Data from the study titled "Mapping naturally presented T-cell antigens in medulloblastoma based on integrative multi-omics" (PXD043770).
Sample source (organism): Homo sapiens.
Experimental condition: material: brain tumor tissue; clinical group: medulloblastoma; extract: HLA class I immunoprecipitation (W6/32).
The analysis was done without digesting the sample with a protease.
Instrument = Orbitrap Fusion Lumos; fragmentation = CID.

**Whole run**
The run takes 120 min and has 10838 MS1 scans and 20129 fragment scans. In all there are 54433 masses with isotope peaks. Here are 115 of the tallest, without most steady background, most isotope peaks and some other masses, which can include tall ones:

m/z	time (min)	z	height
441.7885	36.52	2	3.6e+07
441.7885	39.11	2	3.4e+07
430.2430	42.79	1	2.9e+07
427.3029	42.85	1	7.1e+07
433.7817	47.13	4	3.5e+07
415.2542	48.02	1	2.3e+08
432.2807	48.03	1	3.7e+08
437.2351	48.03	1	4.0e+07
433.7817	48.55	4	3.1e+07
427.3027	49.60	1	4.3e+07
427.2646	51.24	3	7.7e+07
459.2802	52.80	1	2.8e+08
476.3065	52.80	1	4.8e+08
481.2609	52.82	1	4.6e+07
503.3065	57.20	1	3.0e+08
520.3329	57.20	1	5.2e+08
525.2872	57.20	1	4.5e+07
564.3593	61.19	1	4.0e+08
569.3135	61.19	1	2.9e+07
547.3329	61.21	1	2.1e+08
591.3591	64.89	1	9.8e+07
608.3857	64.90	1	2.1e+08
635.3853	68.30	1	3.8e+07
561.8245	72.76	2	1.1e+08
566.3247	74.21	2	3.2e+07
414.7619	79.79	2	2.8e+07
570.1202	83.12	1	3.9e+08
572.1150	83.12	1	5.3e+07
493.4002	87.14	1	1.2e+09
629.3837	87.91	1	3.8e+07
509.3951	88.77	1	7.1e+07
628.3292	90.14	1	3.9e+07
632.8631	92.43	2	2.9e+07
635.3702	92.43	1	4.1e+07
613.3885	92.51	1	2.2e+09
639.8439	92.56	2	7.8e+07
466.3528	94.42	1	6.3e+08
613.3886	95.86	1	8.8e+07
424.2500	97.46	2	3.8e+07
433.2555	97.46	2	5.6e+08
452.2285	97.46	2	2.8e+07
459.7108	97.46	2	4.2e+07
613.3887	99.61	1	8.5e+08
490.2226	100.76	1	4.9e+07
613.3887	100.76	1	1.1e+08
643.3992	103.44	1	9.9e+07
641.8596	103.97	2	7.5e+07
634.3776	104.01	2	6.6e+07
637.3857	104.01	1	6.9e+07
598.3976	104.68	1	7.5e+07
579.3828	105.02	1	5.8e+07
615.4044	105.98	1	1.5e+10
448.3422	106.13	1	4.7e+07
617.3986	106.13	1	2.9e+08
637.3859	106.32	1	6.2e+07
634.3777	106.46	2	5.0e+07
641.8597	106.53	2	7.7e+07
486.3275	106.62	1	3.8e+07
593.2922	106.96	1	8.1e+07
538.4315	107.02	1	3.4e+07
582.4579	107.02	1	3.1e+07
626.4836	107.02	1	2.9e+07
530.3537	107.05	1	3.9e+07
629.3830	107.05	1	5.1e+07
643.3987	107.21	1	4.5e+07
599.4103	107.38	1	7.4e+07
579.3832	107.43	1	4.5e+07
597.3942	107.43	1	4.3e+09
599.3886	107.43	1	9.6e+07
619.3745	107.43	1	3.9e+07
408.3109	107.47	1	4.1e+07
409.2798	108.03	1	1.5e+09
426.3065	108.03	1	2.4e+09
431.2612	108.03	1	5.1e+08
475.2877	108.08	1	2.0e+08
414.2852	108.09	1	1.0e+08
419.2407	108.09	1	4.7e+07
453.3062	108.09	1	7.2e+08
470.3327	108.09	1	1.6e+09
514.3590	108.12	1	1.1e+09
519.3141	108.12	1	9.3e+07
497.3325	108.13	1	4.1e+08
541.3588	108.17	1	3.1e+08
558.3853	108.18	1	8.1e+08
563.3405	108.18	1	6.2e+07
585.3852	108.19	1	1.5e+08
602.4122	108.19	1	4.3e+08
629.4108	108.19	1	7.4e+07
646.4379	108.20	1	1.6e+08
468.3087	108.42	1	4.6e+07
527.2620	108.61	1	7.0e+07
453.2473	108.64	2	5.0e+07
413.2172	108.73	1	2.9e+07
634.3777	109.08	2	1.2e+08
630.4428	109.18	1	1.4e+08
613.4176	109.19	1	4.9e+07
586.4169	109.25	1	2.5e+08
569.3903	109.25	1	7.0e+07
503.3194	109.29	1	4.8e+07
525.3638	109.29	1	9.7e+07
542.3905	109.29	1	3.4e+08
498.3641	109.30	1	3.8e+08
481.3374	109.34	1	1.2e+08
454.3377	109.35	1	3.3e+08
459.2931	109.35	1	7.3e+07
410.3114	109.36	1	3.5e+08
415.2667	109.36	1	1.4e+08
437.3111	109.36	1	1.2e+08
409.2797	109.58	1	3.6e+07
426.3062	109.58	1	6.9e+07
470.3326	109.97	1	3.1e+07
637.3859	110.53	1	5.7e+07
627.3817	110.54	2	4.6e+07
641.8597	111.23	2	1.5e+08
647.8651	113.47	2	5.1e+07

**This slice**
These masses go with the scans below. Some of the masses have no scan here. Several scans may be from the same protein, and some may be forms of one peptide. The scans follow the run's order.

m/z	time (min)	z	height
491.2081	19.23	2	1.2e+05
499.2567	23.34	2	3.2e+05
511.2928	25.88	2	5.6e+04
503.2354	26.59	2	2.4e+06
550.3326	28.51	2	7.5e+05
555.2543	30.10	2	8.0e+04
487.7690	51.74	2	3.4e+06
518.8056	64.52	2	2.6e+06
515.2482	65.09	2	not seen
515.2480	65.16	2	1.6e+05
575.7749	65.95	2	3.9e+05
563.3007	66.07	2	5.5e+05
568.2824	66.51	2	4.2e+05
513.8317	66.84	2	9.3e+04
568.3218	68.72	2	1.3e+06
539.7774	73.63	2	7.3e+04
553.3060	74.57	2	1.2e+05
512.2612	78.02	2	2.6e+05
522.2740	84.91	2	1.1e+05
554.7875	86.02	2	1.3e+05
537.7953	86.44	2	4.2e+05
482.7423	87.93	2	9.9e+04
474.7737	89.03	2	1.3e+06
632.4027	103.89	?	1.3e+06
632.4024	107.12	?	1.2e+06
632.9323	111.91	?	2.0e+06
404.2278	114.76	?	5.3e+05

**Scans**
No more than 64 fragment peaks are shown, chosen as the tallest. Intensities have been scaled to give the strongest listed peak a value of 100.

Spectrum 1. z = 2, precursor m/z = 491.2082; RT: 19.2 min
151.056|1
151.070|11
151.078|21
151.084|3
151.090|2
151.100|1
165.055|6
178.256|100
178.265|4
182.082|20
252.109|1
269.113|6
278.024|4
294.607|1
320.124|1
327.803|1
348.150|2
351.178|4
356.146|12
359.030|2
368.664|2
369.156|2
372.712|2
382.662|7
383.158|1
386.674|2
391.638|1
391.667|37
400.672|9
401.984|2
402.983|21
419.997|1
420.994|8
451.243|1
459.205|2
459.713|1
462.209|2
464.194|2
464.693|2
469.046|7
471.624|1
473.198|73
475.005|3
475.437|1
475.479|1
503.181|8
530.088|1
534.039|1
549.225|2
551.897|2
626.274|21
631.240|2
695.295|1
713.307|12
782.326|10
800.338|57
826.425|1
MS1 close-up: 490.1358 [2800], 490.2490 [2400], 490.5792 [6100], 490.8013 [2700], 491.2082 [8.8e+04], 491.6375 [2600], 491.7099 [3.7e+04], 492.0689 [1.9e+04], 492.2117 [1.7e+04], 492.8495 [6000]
Possible identities:
1) HNVGAM(ox)SSY (0.99)
Source protein: Sodium-coupled neutral amino acid transporter 5 (SLC38A5, Q8WUX1)
What each peak is: 182.082: y1; 252.109: b2; 269.113: y2; 348.150: b7-H2O²⁺; 351.178: b3; 356.146: y3; 391.667: b8-H2O²⁺; 400.672: b8²⁺; 462.209: b5-NH3; 503.181: y4; 626.274: b6; 631.240: y6; 695.295: b7-H2O; 713.307: b7; 782.326: b8-H2O; 800.338: b8

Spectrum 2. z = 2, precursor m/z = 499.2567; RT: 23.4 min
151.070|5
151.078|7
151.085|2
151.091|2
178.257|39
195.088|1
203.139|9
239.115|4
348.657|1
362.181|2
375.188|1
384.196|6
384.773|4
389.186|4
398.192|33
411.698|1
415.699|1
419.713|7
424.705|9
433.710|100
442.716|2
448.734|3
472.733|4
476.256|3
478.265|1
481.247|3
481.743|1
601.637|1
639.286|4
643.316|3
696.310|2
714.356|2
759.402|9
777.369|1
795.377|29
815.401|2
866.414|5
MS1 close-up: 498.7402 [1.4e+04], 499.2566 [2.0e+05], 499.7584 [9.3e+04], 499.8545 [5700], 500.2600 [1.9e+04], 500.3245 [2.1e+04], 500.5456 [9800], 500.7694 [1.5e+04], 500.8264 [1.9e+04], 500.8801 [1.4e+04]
Possible identities:
1) THREDGVAL (0.99)
Source protein: Transcription factor 4 (TCF4, P15884)
What each peak is: 203.139: y2; 239.115: b2; 348.657: b6²⁺; 389.186: b7-H2O²⁺; 398.192: b7²⁺; 424.705: b8-H2O²⁺; 433.710: b8²⁺; 448.734: y8²⁺; 639.286: b5; 696.310: b6; 759.402: y7; 777.369: b7-H2O; 795.377: b7; 866.414: b8

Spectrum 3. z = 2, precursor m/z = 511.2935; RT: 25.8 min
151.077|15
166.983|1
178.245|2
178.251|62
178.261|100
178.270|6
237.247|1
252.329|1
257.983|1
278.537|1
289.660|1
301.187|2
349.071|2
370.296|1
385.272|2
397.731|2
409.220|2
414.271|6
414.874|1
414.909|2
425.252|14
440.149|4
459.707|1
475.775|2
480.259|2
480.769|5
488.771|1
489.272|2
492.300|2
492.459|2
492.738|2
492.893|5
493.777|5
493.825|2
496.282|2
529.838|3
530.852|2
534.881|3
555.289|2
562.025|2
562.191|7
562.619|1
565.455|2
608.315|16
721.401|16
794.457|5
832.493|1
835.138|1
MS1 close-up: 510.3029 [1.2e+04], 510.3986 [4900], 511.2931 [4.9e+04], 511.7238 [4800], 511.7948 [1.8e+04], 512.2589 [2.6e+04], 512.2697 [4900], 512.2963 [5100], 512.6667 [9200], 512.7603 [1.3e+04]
Possible identities:
1) ATKIQASFR (0.99)
Source protein: Neuromodulin (GAP43, P17677)
What each peak is: 301.187: b3; 409.220: y3; 414.271: b4; 425.252: y7²⁺; 475.775: y8²⁺; 480.259: y4; 608.315: y5; 721.401: y6

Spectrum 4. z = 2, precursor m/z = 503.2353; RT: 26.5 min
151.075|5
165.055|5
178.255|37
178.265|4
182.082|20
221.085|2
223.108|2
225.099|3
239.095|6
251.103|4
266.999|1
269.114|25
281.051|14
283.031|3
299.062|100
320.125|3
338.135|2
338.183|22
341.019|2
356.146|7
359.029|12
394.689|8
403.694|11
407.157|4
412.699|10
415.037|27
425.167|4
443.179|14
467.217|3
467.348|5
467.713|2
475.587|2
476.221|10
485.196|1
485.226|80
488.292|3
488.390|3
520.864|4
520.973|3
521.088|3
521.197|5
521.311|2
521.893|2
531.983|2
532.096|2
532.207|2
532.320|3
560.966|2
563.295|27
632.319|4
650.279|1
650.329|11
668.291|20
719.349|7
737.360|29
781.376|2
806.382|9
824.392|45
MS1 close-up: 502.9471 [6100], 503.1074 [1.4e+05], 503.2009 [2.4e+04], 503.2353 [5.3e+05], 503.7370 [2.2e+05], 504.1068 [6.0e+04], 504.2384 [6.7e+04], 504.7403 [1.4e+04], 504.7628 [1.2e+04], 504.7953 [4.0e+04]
Possible identities:
1) SHIPQSSSY (0.99)
Source protein: Transcription factor 4 (TCF4, P15884)
What each peak is: 182.082: y1; 225.099: b2; 251.103: y2-H2O; 269.114: y2; 338.135: y3-H2O; 338.183: b3; 356.146: y3; 403.694: b8-H2O²⁺; 412.699: b8²⁺; 425.167: y4-H2O; 443.179: y4; 563.295: b5; 632.319: b6-H2O; 650.279: y6-H2O; 650.329: b6; 668.291: y6; 719.349: b7-H2O; 737.360: b7; 781.376: y7; 806.382: b8-H2O; 824.392: b8

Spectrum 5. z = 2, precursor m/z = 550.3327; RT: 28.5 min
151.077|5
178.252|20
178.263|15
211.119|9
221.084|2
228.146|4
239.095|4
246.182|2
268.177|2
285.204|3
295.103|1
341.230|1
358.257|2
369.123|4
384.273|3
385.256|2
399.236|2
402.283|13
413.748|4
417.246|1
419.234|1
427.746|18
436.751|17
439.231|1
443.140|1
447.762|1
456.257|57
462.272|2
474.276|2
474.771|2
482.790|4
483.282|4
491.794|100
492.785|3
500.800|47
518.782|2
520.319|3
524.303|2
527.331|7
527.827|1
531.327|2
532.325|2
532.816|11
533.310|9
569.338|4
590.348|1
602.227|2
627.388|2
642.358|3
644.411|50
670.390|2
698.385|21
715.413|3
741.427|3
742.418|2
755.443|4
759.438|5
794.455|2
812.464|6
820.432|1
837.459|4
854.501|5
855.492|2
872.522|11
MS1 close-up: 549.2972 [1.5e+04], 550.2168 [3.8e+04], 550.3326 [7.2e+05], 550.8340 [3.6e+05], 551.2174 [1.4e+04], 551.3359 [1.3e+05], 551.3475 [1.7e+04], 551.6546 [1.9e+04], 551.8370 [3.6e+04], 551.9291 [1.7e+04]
Possible identities:
1) ARLDLERKV (0.99)
Source protein: Vimentin (VIM, P08670)
What each peak is: 211.119: b2-NH3; 228.146: b2; 246.182: y2; 285.204: RK internal; 341.230: b3; 384.273: y3-H2O; 385.256: y3-NH3; 399.236: LER internal; 402.283: y3; 419.234: b7-NH3²⁺; 427.746: b7²⁺; 439.231: b4-NH3; 456.257: b4; 482.790: b8-H2O²⁺; 483.282: b8-NH3²⁺; 491.794: b8²⁺; 527.331: LERK internal; 531.327: y4; 569.338: b5; 627.388: y5-NH3; 644.411: y5; 670.390: a6; 698.385: b6; 741.427: y6-H2O; 742.418: y6-NH3; 759.438: y6; 837.459: b7-NH3; 855.492: y7-NH3; 872.522: y7

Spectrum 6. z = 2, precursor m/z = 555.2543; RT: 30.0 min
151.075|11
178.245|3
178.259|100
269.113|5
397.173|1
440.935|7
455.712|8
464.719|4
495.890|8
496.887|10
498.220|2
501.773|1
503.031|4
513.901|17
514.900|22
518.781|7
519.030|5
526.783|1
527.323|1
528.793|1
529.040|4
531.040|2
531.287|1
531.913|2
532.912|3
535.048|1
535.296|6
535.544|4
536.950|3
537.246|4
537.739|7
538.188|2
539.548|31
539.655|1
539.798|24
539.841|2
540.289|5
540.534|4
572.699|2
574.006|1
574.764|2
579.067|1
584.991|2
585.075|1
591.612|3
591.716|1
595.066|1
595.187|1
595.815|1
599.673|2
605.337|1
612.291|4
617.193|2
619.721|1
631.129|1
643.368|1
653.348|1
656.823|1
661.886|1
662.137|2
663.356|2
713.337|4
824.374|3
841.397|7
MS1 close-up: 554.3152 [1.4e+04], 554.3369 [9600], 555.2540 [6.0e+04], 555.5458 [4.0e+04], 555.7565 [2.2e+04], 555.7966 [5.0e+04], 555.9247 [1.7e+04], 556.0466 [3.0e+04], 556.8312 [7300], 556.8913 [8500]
Possible identities:
1) QHQFATQSY (0.90)
Source protein: Homeodomain-interacting protein kinase 1 (HIPK1, Q86Z02)
What each peak is: 269.113: y2; 397.173: y3; 455.712: b8-H2O²⁺; 464.719: b8²⁺; 498.220: y4; 612.291: b5; 713.337: b6; 824.374: b7-NH3; 841.397: b7

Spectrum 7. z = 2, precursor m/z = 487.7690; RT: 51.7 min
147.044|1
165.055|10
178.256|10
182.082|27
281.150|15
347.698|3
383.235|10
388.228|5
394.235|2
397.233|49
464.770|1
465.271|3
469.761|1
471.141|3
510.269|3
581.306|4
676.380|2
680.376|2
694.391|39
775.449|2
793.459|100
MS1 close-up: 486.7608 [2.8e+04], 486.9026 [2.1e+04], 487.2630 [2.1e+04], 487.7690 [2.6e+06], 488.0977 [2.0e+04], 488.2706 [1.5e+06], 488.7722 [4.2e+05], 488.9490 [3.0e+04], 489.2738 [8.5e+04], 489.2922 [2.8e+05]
Possible identities:
1) THTGLALVY (0.99)
Source protein: von Willebrand factor A domain-containing protein 1 (VWA1, Q6PCB0)
What each peak is: 182.082: y1; 281.150: y2; 347.698: b7²⁺; 388.228: b8-H2O²⁺; 394.235: y3; 397.233: b8²⁺; 465.271: y4; 510.269: b5; 581.306: b6; 676.380: b7-H2O; 694.391: b7; 775.449: b8-H2O; 793.459: b8

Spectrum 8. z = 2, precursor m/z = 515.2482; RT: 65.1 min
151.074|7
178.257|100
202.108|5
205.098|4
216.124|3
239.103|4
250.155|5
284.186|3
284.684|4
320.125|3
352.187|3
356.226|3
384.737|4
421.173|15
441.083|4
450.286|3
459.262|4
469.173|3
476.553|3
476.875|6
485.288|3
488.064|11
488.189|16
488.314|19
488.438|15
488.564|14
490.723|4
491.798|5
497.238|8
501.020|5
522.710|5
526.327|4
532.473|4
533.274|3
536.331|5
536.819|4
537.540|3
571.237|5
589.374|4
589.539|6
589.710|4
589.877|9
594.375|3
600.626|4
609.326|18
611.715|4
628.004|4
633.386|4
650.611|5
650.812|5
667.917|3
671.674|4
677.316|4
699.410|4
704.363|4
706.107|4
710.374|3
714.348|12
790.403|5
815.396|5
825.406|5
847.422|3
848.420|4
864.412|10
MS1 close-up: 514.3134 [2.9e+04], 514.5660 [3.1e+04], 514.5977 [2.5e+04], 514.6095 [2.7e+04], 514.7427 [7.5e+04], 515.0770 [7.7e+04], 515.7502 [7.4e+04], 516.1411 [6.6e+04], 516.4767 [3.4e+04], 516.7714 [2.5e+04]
Possible identities:
1) ESVPPVTDW (0.90)
Source protein: Basigin (BSG, P35613)
What each peak is: 205.098: y1; 320.125: y2; 421.173: y3; 609.326: b6; 710.374: b7; 714.348: y6; 825.406: b8
Looks chimeric with: EIAEAYLGY, charge 2, m/z 514.75; its peaks: 239.103: y2; 352.187: y3; 677.316: b6; 790.403: b7; 847.422: b8

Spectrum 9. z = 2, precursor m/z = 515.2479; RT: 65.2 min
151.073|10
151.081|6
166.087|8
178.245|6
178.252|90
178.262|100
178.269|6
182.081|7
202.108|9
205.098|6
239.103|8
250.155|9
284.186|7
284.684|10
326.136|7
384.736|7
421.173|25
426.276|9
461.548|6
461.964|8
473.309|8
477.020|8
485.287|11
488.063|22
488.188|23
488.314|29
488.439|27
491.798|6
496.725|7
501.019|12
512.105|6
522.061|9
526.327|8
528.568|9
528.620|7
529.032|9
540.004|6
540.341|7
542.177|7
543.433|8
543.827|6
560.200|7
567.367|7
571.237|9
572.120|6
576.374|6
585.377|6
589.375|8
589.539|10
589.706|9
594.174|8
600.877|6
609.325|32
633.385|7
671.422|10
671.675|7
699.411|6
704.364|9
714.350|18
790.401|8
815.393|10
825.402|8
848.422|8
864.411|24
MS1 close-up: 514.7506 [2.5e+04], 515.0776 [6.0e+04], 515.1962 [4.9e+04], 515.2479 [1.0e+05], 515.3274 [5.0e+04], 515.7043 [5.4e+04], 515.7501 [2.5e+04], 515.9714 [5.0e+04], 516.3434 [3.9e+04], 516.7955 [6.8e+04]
The same precursor as scan 8 and at about the same time. Shared peaks include scan 8's b6, b8, y1, y3 and y6.
Possible identities:
1) ESVPPVTDW (0.90)
Source protein: Basigin (BSG, P35613)
What each peak is: 205.098: y1; 421.173: y3; 609.325: b6; 714.350: y6; 825.402: b8

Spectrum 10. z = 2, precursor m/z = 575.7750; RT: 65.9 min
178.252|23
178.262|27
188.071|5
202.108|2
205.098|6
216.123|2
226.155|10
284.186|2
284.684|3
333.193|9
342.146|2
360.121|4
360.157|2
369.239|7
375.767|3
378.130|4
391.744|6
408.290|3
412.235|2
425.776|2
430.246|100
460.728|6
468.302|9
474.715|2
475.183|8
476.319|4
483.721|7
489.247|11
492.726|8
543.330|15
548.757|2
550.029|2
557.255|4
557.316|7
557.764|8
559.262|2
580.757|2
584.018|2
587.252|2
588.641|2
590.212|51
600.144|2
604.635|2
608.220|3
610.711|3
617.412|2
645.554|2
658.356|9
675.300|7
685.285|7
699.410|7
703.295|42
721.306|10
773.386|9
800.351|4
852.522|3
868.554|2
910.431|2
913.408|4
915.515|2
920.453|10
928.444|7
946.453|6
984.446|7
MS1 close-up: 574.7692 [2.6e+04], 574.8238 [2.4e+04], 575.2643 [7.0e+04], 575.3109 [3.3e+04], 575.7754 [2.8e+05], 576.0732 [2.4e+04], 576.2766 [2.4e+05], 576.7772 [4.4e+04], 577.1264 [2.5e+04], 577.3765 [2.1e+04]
Possible identities:
1) ETFDDLPKW (0.99)
Source protein: Ras-related protein Rab-12 (RAB12, Q6IQ22)
What each peak is: 205.098: y1; 226.155: PK internal; 333.193: y2; 360.157: b3-H2O; 378.130: FDD internal; 412.235: y3-H2O; 430.246: y3; 460.728: y7²⁺; 475.183: b4-H2O; 543.330: y4; 590.212: b5-H2O; 608.220: b5; 658.356: y5; 703.295: b6-H2O; 721.306: b6; 773.386: y6; 800.351: b7-H2O; 920.453: y7; 928.444: b8-H2O; 946.453: b8

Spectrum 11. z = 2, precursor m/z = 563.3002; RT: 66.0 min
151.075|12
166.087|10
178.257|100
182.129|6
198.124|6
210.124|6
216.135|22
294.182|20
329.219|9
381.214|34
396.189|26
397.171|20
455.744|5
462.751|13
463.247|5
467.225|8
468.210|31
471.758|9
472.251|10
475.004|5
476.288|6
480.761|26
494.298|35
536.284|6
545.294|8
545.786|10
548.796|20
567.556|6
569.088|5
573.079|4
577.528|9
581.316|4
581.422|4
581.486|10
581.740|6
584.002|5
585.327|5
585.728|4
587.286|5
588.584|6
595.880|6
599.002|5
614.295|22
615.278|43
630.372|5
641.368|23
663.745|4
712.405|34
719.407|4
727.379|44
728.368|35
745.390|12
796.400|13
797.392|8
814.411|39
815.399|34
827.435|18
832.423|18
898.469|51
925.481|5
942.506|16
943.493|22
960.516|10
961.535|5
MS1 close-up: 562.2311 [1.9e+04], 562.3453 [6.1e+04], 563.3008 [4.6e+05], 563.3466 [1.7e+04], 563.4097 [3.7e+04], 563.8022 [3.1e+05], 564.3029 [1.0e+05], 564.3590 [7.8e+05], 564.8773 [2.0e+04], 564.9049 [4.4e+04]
Possible identities:
1) QVADAFLSKF (0.99)
Source protein: Conserved oligomeric Golgi complex subunit 6 (COG6, Q9Y2V7)
What each peak is: 166.087: y1; 198.124: SK-H2O internal; 210.124: b2-H2O; 216.135: SK internal; 294.182: y2; 329.219: LSK internal; 381.214: y3; 396.189: b4-H2O; 397.171: b4-NH3; 467.225: b5-H2O; 468.210: b5-NH3; 471.758: b9-H2O²⁺; 472.251: b9-NH3²⁺; 476.288: y4-H2O; 480.761: b9²⁺; 494.298: y4; 614.295: b6-H2O; 615.278: b6-NH3; 641.368: y5; 712.405: y6; 727.379: b7-H2O; 728.368: b7-NH3; 745.390: b7; 814.411: b8-H2O; 815.399: b8-NH3; 827.435: y7; 832.423: b8; 898.469: y8; 942.506: b9-H2O; 943.493: b9-NH3; 960.516: b9

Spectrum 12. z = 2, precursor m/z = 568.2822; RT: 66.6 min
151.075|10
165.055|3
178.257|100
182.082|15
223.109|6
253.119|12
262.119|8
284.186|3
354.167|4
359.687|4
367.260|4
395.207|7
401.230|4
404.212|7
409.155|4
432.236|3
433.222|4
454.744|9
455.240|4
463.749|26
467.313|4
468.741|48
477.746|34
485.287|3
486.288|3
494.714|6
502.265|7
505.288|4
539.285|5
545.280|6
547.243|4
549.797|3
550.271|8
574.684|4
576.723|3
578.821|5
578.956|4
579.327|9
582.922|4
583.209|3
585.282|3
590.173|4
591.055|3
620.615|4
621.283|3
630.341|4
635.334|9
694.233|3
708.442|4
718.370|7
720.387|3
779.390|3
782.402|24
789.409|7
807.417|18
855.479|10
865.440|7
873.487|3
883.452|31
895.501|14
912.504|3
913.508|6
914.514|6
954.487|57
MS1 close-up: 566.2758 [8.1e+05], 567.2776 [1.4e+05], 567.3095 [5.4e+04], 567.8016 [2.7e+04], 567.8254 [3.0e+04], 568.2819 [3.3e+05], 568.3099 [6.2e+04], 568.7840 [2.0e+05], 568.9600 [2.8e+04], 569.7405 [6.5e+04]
Possible identities:
1) FPRSFFTAY (0.99)
Source protein: Fructosamine-3-kinase (FN3K, Q9H479)
What each peak is: 182.082: y1; 253.119: y2; 354.167: y3; 401.230: b3; 433.222: b7-H2O²⁺; 468.741: b8-H2O²⁺; 477.746: b8²⁺; 635.334: b5; 782.402: b6; 865.440: b7-H2O; 883.452: b7; 954.487: b8

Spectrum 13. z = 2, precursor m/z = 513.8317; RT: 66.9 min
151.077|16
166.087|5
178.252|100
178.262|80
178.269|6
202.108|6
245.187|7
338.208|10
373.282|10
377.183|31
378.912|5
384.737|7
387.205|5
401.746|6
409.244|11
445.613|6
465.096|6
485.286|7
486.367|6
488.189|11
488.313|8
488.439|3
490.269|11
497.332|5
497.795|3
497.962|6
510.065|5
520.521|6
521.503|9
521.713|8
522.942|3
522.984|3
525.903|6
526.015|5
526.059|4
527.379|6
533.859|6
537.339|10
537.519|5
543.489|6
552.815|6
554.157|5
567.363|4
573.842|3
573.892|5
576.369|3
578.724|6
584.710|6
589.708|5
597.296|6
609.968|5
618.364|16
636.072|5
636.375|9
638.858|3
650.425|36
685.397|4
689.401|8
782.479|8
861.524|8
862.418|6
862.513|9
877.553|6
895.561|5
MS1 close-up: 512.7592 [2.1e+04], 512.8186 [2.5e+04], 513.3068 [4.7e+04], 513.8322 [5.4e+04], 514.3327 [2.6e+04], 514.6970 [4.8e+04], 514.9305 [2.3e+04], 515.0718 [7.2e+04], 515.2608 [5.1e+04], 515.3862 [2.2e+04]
Possible identities:
1) LLANEIKLL (0.45)
2) LAIQDLKLL (0.05)
3) EVIAQIKLL (0.05)
More than one peptide fits the precursor and some of the fragments.
What each peak is under the best match: 245.187: y2; 373.282: y3; 486.367: y4; 636.375: b6-H2O; 782.479: b7; 877.553: b8-H2O; 895.561: b8

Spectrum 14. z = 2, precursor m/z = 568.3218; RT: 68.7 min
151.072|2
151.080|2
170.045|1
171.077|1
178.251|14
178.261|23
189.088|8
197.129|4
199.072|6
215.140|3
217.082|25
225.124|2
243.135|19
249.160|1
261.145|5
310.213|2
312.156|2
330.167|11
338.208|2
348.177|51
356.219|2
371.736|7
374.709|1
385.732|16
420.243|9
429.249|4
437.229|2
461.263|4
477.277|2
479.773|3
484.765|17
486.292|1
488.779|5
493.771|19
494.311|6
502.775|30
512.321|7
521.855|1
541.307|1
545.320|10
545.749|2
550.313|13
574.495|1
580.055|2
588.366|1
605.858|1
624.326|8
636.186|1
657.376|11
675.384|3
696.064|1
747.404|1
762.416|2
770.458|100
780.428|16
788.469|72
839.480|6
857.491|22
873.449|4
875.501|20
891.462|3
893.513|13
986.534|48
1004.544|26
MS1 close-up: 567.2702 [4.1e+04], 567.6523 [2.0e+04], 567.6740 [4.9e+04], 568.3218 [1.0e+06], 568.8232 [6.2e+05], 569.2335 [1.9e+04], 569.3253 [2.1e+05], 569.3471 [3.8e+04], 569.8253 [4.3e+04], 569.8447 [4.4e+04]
Possible identities:
1) ELIRYISEL (0.99)
Source protein: Ubiquitin carboxyl-terminal hydrolase 9X (USP9X, Q93008)
What each peak is: 189.088: SE-CO internal; 199.072: SE-H2O internal; 215.140: a2; 217.082: SE internal; 225.124: b2-H2O; 243.135: b2; 261.145: y2; 330.167: y3-H2O; 338.208: b3-H2O; 348.177: y3; 356.219: b3; 385.732: b6-H2O²⁺; 429.249: b7-H2O²⁺; 461.263: y4; 493.771: b8-H2O²⁺; 494.311: b4-H2O; 502.775: b8²⁺; 512.321: b4; 624.326: y5; 657.376: b5-H2O; 675.384: b5; 762.416: y6-H2O; 770.458: b6-H2O; 780.428: y6; 788.469: b6; 857.491: b7-H2O; 875.501: b7; 893.513: y7; 986.534: b8-H2O; 1004.544: b8

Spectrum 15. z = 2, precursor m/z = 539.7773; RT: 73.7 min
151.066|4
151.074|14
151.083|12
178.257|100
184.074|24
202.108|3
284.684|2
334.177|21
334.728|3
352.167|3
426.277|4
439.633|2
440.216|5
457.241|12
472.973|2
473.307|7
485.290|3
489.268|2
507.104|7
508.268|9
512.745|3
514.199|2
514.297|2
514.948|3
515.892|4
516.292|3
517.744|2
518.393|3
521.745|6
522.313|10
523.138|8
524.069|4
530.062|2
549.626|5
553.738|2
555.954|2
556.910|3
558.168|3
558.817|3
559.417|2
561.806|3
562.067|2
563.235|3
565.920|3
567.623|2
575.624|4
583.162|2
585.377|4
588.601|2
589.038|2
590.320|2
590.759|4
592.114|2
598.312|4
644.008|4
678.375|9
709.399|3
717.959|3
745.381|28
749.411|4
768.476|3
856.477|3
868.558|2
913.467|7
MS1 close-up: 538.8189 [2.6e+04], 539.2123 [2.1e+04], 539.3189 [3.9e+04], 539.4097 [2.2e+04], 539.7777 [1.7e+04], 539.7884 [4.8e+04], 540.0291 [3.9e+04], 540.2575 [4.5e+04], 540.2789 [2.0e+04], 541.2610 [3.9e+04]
Possible identities:
1) SRWPAFPAF (0.40)
Source protein: DENN domain-containing protein 4B (DENND4B, O75064), if the peptide is right
What each peak is: 334.177: y3; 457.241: b8²⁺; 598.312: b5; 745.381: b6; 913.467: b8

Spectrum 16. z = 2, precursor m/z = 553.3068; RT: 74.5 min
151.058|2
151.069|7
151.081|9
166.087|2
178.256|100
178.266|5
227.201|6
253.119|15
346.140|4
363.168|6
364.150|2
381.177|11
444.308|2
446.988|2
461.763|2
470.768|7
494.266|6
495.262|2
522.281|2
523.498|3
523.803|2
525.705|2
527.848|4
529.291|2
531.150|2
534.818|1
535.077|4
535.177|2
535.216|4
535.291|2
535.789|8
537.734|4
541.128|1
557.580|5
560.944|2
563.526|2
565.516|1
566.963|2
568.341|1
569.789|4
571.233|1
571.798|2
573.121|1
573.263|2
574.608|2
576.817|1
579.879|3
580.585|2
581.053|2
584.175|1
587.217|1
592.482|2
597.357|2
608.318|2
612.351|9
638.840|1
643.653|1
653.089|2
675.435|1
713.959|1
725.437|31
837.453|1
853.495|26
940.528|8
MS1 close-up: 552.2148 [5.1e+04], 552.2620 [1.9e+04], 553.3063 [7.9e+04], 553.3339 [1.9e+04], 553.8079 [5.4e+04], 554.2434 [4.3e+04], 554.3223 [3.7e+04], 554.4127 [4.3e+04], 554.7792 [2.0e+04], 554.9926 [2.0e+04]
Possible identities:
1) IHFTLIQSF (0.90)
Source protein: Growth arrest and DNA damage-inducible protein GADD45 beta (GADD45B, O75293)
What each peak is: 166.087: y1; 253.119: y2; 363.168: y3-H2O; 364.150: y3-NH3; 381.177: y3; 461.763: b8-H2O²⁺; 470.768: b8²⁺; 494.266: y4; 612.351: b5; 725.437: b6; 837.453: y7-H2O; 853.495: b7; 940.528: b8

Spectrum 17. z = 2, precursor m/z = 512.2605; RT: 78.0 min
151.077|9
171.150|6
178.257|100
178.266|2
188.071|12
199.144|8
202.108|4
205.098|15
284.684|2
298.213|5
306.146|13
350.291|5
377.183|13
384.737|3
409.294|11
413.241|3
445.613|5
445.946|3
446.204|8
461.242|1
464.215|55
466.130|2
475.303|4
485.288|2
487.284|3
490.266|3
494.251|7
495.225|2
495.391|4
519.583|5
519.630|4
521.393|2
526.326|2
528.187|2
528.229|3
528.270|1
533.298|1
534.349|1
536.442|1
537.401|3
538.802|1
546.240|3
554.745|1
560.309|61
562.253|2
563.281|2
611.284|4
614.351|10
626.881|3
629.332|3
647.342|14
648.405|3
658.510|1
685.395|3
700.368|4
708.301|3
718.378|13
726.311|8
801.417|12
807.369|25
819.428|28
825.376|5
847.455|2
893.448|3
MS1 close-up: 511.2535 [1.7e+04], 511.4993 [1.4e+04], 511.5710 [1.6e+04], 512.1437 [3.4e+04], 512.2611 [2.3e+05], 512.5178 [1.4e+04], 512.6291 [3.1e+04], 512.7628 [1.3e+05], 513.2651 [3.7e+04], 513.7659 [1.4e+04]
Possible identities:
1) VVVDFSATW (0.99)
Source protein: Thioredoxin (TXN, P10599)
What each peak is: 171.150: a2; 199.144: b2; 205.098: y1; 298.213: b3; 306.146: y2; 377.183: y3; 413.241: b4; 446.204: y4-H2O; 461.242: VVDF internal; 464.215: y4; 560.309: b5; 611.284: y5; 629.332: b6-H2O; 647.342: b6; 700.368: b7-H2O; 708.301: y6-H2O; 718.378: b7; 726.311: y6; 801.417: b8-H2O; 807.369: y7-H2O; 819.428: b8; 825.376: y7

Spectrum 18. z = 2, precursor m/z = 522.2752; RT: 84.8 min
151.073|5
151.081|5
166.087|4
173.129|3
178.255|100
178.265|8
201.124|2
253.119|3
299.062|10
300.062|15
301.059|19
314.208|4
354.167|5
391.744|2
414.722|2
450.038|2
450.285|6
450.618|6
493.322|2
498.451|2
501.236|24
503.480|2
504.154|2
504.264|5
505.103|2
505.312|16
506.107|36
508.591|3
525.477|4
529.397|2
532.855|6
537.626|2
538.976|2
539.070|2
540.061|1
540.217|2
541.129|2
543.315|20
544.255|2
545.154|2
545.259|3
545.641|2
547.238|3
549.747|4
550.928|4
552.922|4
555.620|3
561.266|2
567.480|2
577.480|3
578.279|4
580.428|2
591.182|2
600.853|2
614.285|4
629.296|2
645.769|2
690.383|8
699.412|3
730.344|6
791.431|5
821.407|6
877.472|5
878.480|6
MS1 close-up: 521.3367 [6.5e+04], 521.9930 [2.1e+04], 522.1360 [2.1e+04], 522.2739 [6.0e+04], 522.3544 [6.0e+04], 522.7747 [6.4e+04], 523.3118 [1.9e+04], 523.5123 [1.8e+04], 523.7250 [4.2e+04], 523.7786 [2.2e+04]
Possible identities:
1) SLITQFTSF (0.99)
Source protein: Protein mono-ADP-ribosyltransferase PARP4 (PARP4, Q9UKK3)
What each peak is: 166.087: y1; 173.129: a2; 201.124: b2; 253.119: y2; 314.208: b3; 354.167: y3; 501.236: y4; 543.315: b5; 629.296: y5; 690.383: b6; 730.344: y6; 791.431: b7

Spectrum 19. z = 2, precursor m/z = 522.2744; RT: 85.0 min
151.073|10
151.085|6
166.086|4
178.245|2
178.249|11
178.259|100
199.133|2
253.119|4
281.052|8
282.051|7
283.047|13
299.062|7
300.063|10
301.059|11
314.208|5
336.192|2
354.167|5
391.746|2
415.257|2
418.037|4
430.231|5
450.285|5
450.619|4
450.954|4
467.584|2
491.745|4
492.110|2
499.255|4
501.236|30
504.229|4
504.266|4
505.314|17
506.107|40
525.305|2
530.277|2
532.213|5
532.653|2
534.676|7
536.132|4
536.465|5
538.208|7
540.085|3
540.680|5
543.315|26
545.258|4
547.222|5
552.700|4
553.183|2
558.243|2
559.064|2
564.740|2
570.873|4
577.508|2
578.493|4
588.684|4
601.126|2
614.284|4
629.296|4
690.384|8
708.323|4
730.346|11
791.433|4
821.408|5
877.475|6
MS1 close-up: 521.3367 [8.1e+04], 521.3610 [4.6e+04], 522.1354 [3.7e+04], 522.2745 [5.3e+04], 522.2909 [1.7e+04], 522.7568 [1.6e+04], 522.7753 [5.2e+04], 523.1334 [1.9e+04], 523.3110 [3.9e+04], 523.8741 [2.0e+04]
The same precursor as scan 18 and at about the same time. Recurring here: scan 18's b6, b7, y1, y2, y3, y4, y5 and y6.
Possible identities:
1) SLITQFTSF (0.99)
Source protein: Protein mono-ADP-ribosyltransferase PARP4 (PARP4, Q9UKK3)
What each peak is: 166.086: y1; 253.119: y2; 314.208: b3; 354.167: y3; 415.257: b4; 501.236: y4; 525.305: b5-H2O; 543.315: b5; 629.296: y5; 690.384: b6; 730.346: y6; 791.433: b7

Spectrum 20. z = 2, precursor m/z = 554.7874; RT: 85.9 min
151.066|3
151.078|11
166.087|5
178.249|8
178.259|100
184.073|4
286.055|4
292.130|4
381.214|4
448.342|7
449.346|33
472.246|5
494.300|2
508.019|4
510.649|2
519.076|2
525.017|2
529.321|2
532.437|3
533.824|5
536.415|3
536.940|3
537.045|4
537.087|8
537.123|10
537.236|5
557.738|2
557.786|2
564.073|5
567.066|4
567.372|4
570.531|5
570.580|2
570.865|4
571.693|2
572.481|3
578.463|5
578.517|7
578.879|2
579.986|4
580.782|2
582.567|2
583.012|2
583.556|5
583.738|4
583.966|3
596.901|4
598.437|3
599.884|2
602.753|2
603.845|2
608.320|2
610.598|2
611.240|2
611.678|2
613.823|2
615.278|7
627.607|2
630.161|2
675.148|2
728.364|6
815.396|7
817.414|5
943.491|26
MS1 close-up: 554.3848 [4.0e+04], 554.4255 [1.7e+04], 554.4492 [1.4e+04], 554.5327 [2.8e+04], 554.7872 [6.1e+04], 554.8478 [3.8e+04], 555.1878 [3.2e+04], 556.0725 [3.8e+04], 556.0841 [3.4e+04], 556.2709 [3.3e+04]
Compared with scan 11, the neutral mass is about 17.03 Da lighter. Recurring here: that scan's y1, y3 and y4. Moved by the same mass, divided by the ion's charge: scan 11's b7 to 728.364, b8 to 815.396, b9 to 943.491, b9²⁺ to 472.246.
Possible identities:
1) (pyro)-QVADAFLSKF (0.90)
Source protein: Conserved oligomeric Golgi complex subunit 6 (COG6, Q9Y2V7)
What each peak is: 166.087: y1; 381.214: y3; 472.246: b9²⁺; 494.300: y4; 615.278: b6; 728.364: b7; 815.396: b8; 943.491: b9

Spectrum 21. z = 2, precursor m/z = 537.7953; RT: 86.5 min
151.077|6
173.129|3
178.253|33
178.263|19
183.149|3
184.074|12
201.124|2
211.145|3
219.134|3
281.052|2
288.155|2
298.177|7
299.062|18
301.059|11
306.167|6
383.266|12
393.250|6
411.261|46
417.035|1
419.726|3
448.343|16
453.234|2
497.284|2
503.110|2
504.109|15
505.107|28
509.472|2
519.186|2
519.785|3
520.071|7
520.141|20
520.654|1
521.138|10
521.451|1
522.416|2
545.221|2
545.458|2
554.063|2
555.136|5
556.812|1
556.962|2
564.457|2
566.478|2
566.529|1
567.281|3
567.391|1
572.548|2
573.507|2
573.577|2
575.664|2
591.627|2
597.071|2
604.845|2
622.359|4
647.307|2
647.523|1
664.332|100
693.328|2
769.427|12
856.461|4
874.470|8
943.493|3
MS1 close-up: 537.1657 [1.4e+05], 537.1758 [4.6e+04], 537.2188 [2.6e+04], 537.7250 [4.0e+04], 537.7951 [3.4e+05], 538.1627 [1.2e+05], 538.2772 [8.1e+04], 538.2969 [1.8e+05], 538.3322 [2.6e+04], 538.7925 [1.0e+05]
Possible identities:
1) SLPLPNFSSL (0.99)
Source protein: Vimentin (VIM, P08670)
What each peak is: 173.129: a2; 183.149: LP-CO internal; 201.124: b2; 211.145: LP internal; 219.134: y2; 288.155: y3-H2O; 298.177: b3; 306.167: y3; 383.266: a4; 393.250: b4-H2O; 411.261: b4; 453.234: y4; 567.281: y5; 622.359: b6; 647.307: y6-NH3; 664.332: y6; 769.427: b7; 856.461: b8; 874.470: y8; 943.493: b9

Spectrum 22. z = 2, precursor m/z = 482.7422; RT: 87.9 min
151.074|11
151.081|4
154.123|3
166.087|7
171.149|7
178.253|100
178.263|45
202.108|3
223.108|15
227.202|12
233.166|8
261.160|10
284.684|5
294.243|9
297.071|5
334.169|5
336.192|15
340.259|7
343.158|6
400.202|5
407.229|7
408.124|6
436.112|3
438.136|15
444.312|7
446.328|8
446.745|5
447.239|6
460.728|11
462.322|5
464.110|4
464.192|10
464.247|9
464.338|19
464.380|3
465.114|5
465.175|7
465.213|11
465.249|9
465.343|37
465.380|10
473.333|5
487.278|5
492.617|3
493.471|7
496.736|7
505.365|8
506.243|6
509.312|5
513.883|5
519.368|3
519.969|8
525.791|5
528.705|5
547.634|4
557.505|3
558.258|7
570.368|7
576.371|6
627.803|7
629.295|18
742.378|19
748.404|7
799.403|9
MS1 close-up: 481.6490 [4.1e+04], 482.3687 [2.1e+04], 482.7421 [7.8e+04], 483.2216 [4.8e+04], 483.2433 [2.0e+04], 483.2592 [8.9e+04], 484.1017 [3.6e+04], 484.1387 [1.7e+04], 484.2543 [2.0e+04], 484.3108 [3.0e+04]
Possible identities:
1) DTPPFALGF (0.99)
Source protein: Bridge-like lipid transfer protein family member 2 (BLTP2, Q14667)
What each peak is: 166.087: y1; 223.108: y2; 336.192: y3; 407.229: y4; 558.258: b5; 629.295: b6; 742.378: b7; 748.404: y7; 799.403: b8

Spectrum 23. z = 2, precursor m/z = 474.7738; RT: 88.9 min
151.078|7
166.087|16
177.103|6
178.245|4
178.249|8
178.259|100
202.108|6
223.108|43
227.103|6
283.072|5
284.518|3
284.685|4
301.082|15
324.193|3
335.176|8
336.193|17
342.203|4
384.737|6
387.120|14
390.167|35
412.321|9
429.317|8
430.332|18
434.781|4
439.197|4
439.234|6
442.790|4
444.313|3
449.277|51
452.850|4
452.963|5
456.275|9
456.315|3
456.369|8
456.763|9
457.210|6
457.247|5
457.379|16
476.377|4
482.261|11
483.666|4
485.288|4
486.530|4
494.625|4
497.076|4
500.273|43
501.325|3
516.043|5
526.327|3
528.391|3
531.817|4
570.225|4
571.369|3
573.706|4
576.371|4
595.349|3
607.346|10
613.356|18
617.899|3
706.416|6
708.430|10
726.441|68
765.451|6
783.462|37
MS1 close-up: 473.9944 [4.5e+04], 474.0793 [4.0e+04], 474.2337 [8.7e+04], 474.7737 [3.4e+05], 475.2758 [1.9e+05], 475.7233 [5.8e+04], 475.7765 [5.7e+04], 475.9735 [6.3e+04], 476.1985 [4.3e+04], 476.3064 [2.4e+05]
Possible identities:
1) EIVGTLLGF (0.99)
Source protein: U6 snRNA-associated Sm-like protein LSm5 (LSM5, Q9Y4Y9)
What each peak is: 166.087: y1; 223.108: y2; 324.193: b3-H2O; 336.193: y3; 342.203: b3; 449.277: y4; 482.261: b5-H2O; 500.273: b5; 595.349: b6-H2O; 607.346: y6; 613.356: b6; 706.416: y7; 708.430: b7-H2O; 726.441: b7; 765.451: b8-H2O; 783.462: b8

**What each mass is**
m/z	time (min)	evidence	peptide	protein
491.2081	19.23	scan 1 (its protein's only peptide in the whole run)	HNVGAM(ox)SSY	SLC38A5 (rests on one peptide)
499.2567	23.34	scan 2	THREDGVAL	TCF4
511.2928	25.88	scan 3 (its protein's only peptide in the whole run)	ATKIQASFR	GAP43 (rests on one peptide)
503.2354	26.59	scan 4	SHIPQSSSY	TCF4
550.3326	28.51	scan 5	ARLDLERKV	VIM
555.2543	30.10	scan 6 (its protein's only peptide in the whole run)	QHQFATQSY	HIPK1 (rests on one peptide)
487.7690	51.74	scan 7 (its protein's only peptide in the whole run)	THTGLALVY	VWA1 (rests on one peptide)
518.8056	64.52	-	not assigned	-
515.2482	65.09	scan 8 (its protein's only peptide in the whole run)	ESVPPVTDW	BSG (rests on one peptide)
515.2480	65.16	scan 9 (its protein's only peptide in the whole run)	ESVPPVTDW	BSG (rests on one peptide)
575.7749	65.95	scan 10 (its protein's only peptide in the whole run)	ETFDDLPKW	RAB12 (rests on one peptide)
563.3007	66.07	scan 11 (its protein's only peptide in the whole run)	QVADAFLSKF	COG6 (rests on one peptide)
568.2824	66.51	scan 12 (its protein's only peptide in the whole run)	FPRSFFTAY	FN3K (rests on one peptide)
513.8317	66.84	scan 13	LLANEIKLL (only a guess)	-
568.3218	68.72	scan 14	ELIRYISEL	USP9X
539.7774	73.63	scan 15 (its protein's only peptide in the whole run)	SRWPAFPAF (only a guess)	DENND4B, if the peptide is right (rests on one peptide)
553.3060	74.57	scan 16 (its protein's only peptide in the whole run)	IHFTLIQSF	GADD45B (rests on one peptide)
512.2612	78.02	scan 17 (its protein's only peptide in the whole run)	VVVDFSATW	TXN (rests on one peptide)
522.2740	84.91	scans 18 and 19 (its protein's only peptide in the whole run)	SLITQFTSF	PARP4 (rests on one peptide)
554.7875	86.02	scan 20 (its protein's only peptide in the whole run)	(pyro)-QVADAFLSKF	COG6 (rests on one peptide)
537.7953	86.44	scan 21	SLPLPNFSSL	VIM
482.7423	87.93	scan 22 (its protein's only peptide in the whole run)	DTPPFALGF	BLTP2 (rests on one peptide)
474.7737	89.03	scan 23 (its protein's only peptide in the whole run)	EIVGTLLGF	LSM5 (rests on one peptide)
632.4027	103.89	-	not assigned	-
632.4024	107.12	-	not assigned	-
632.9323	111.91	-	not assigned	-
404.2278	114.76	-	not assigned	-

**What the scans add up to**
- Scans 2 and 4: 2 peptides of Transcription factor 4 (TCF4, P15884). These scans cover residues 246-254 and 453-461 of its 667 residues.
- Scans 5 and 21: 2 peptides of Vimentin (VIM, P08670). These scans cover residues 216-224 and 412-421 of its 466 residues.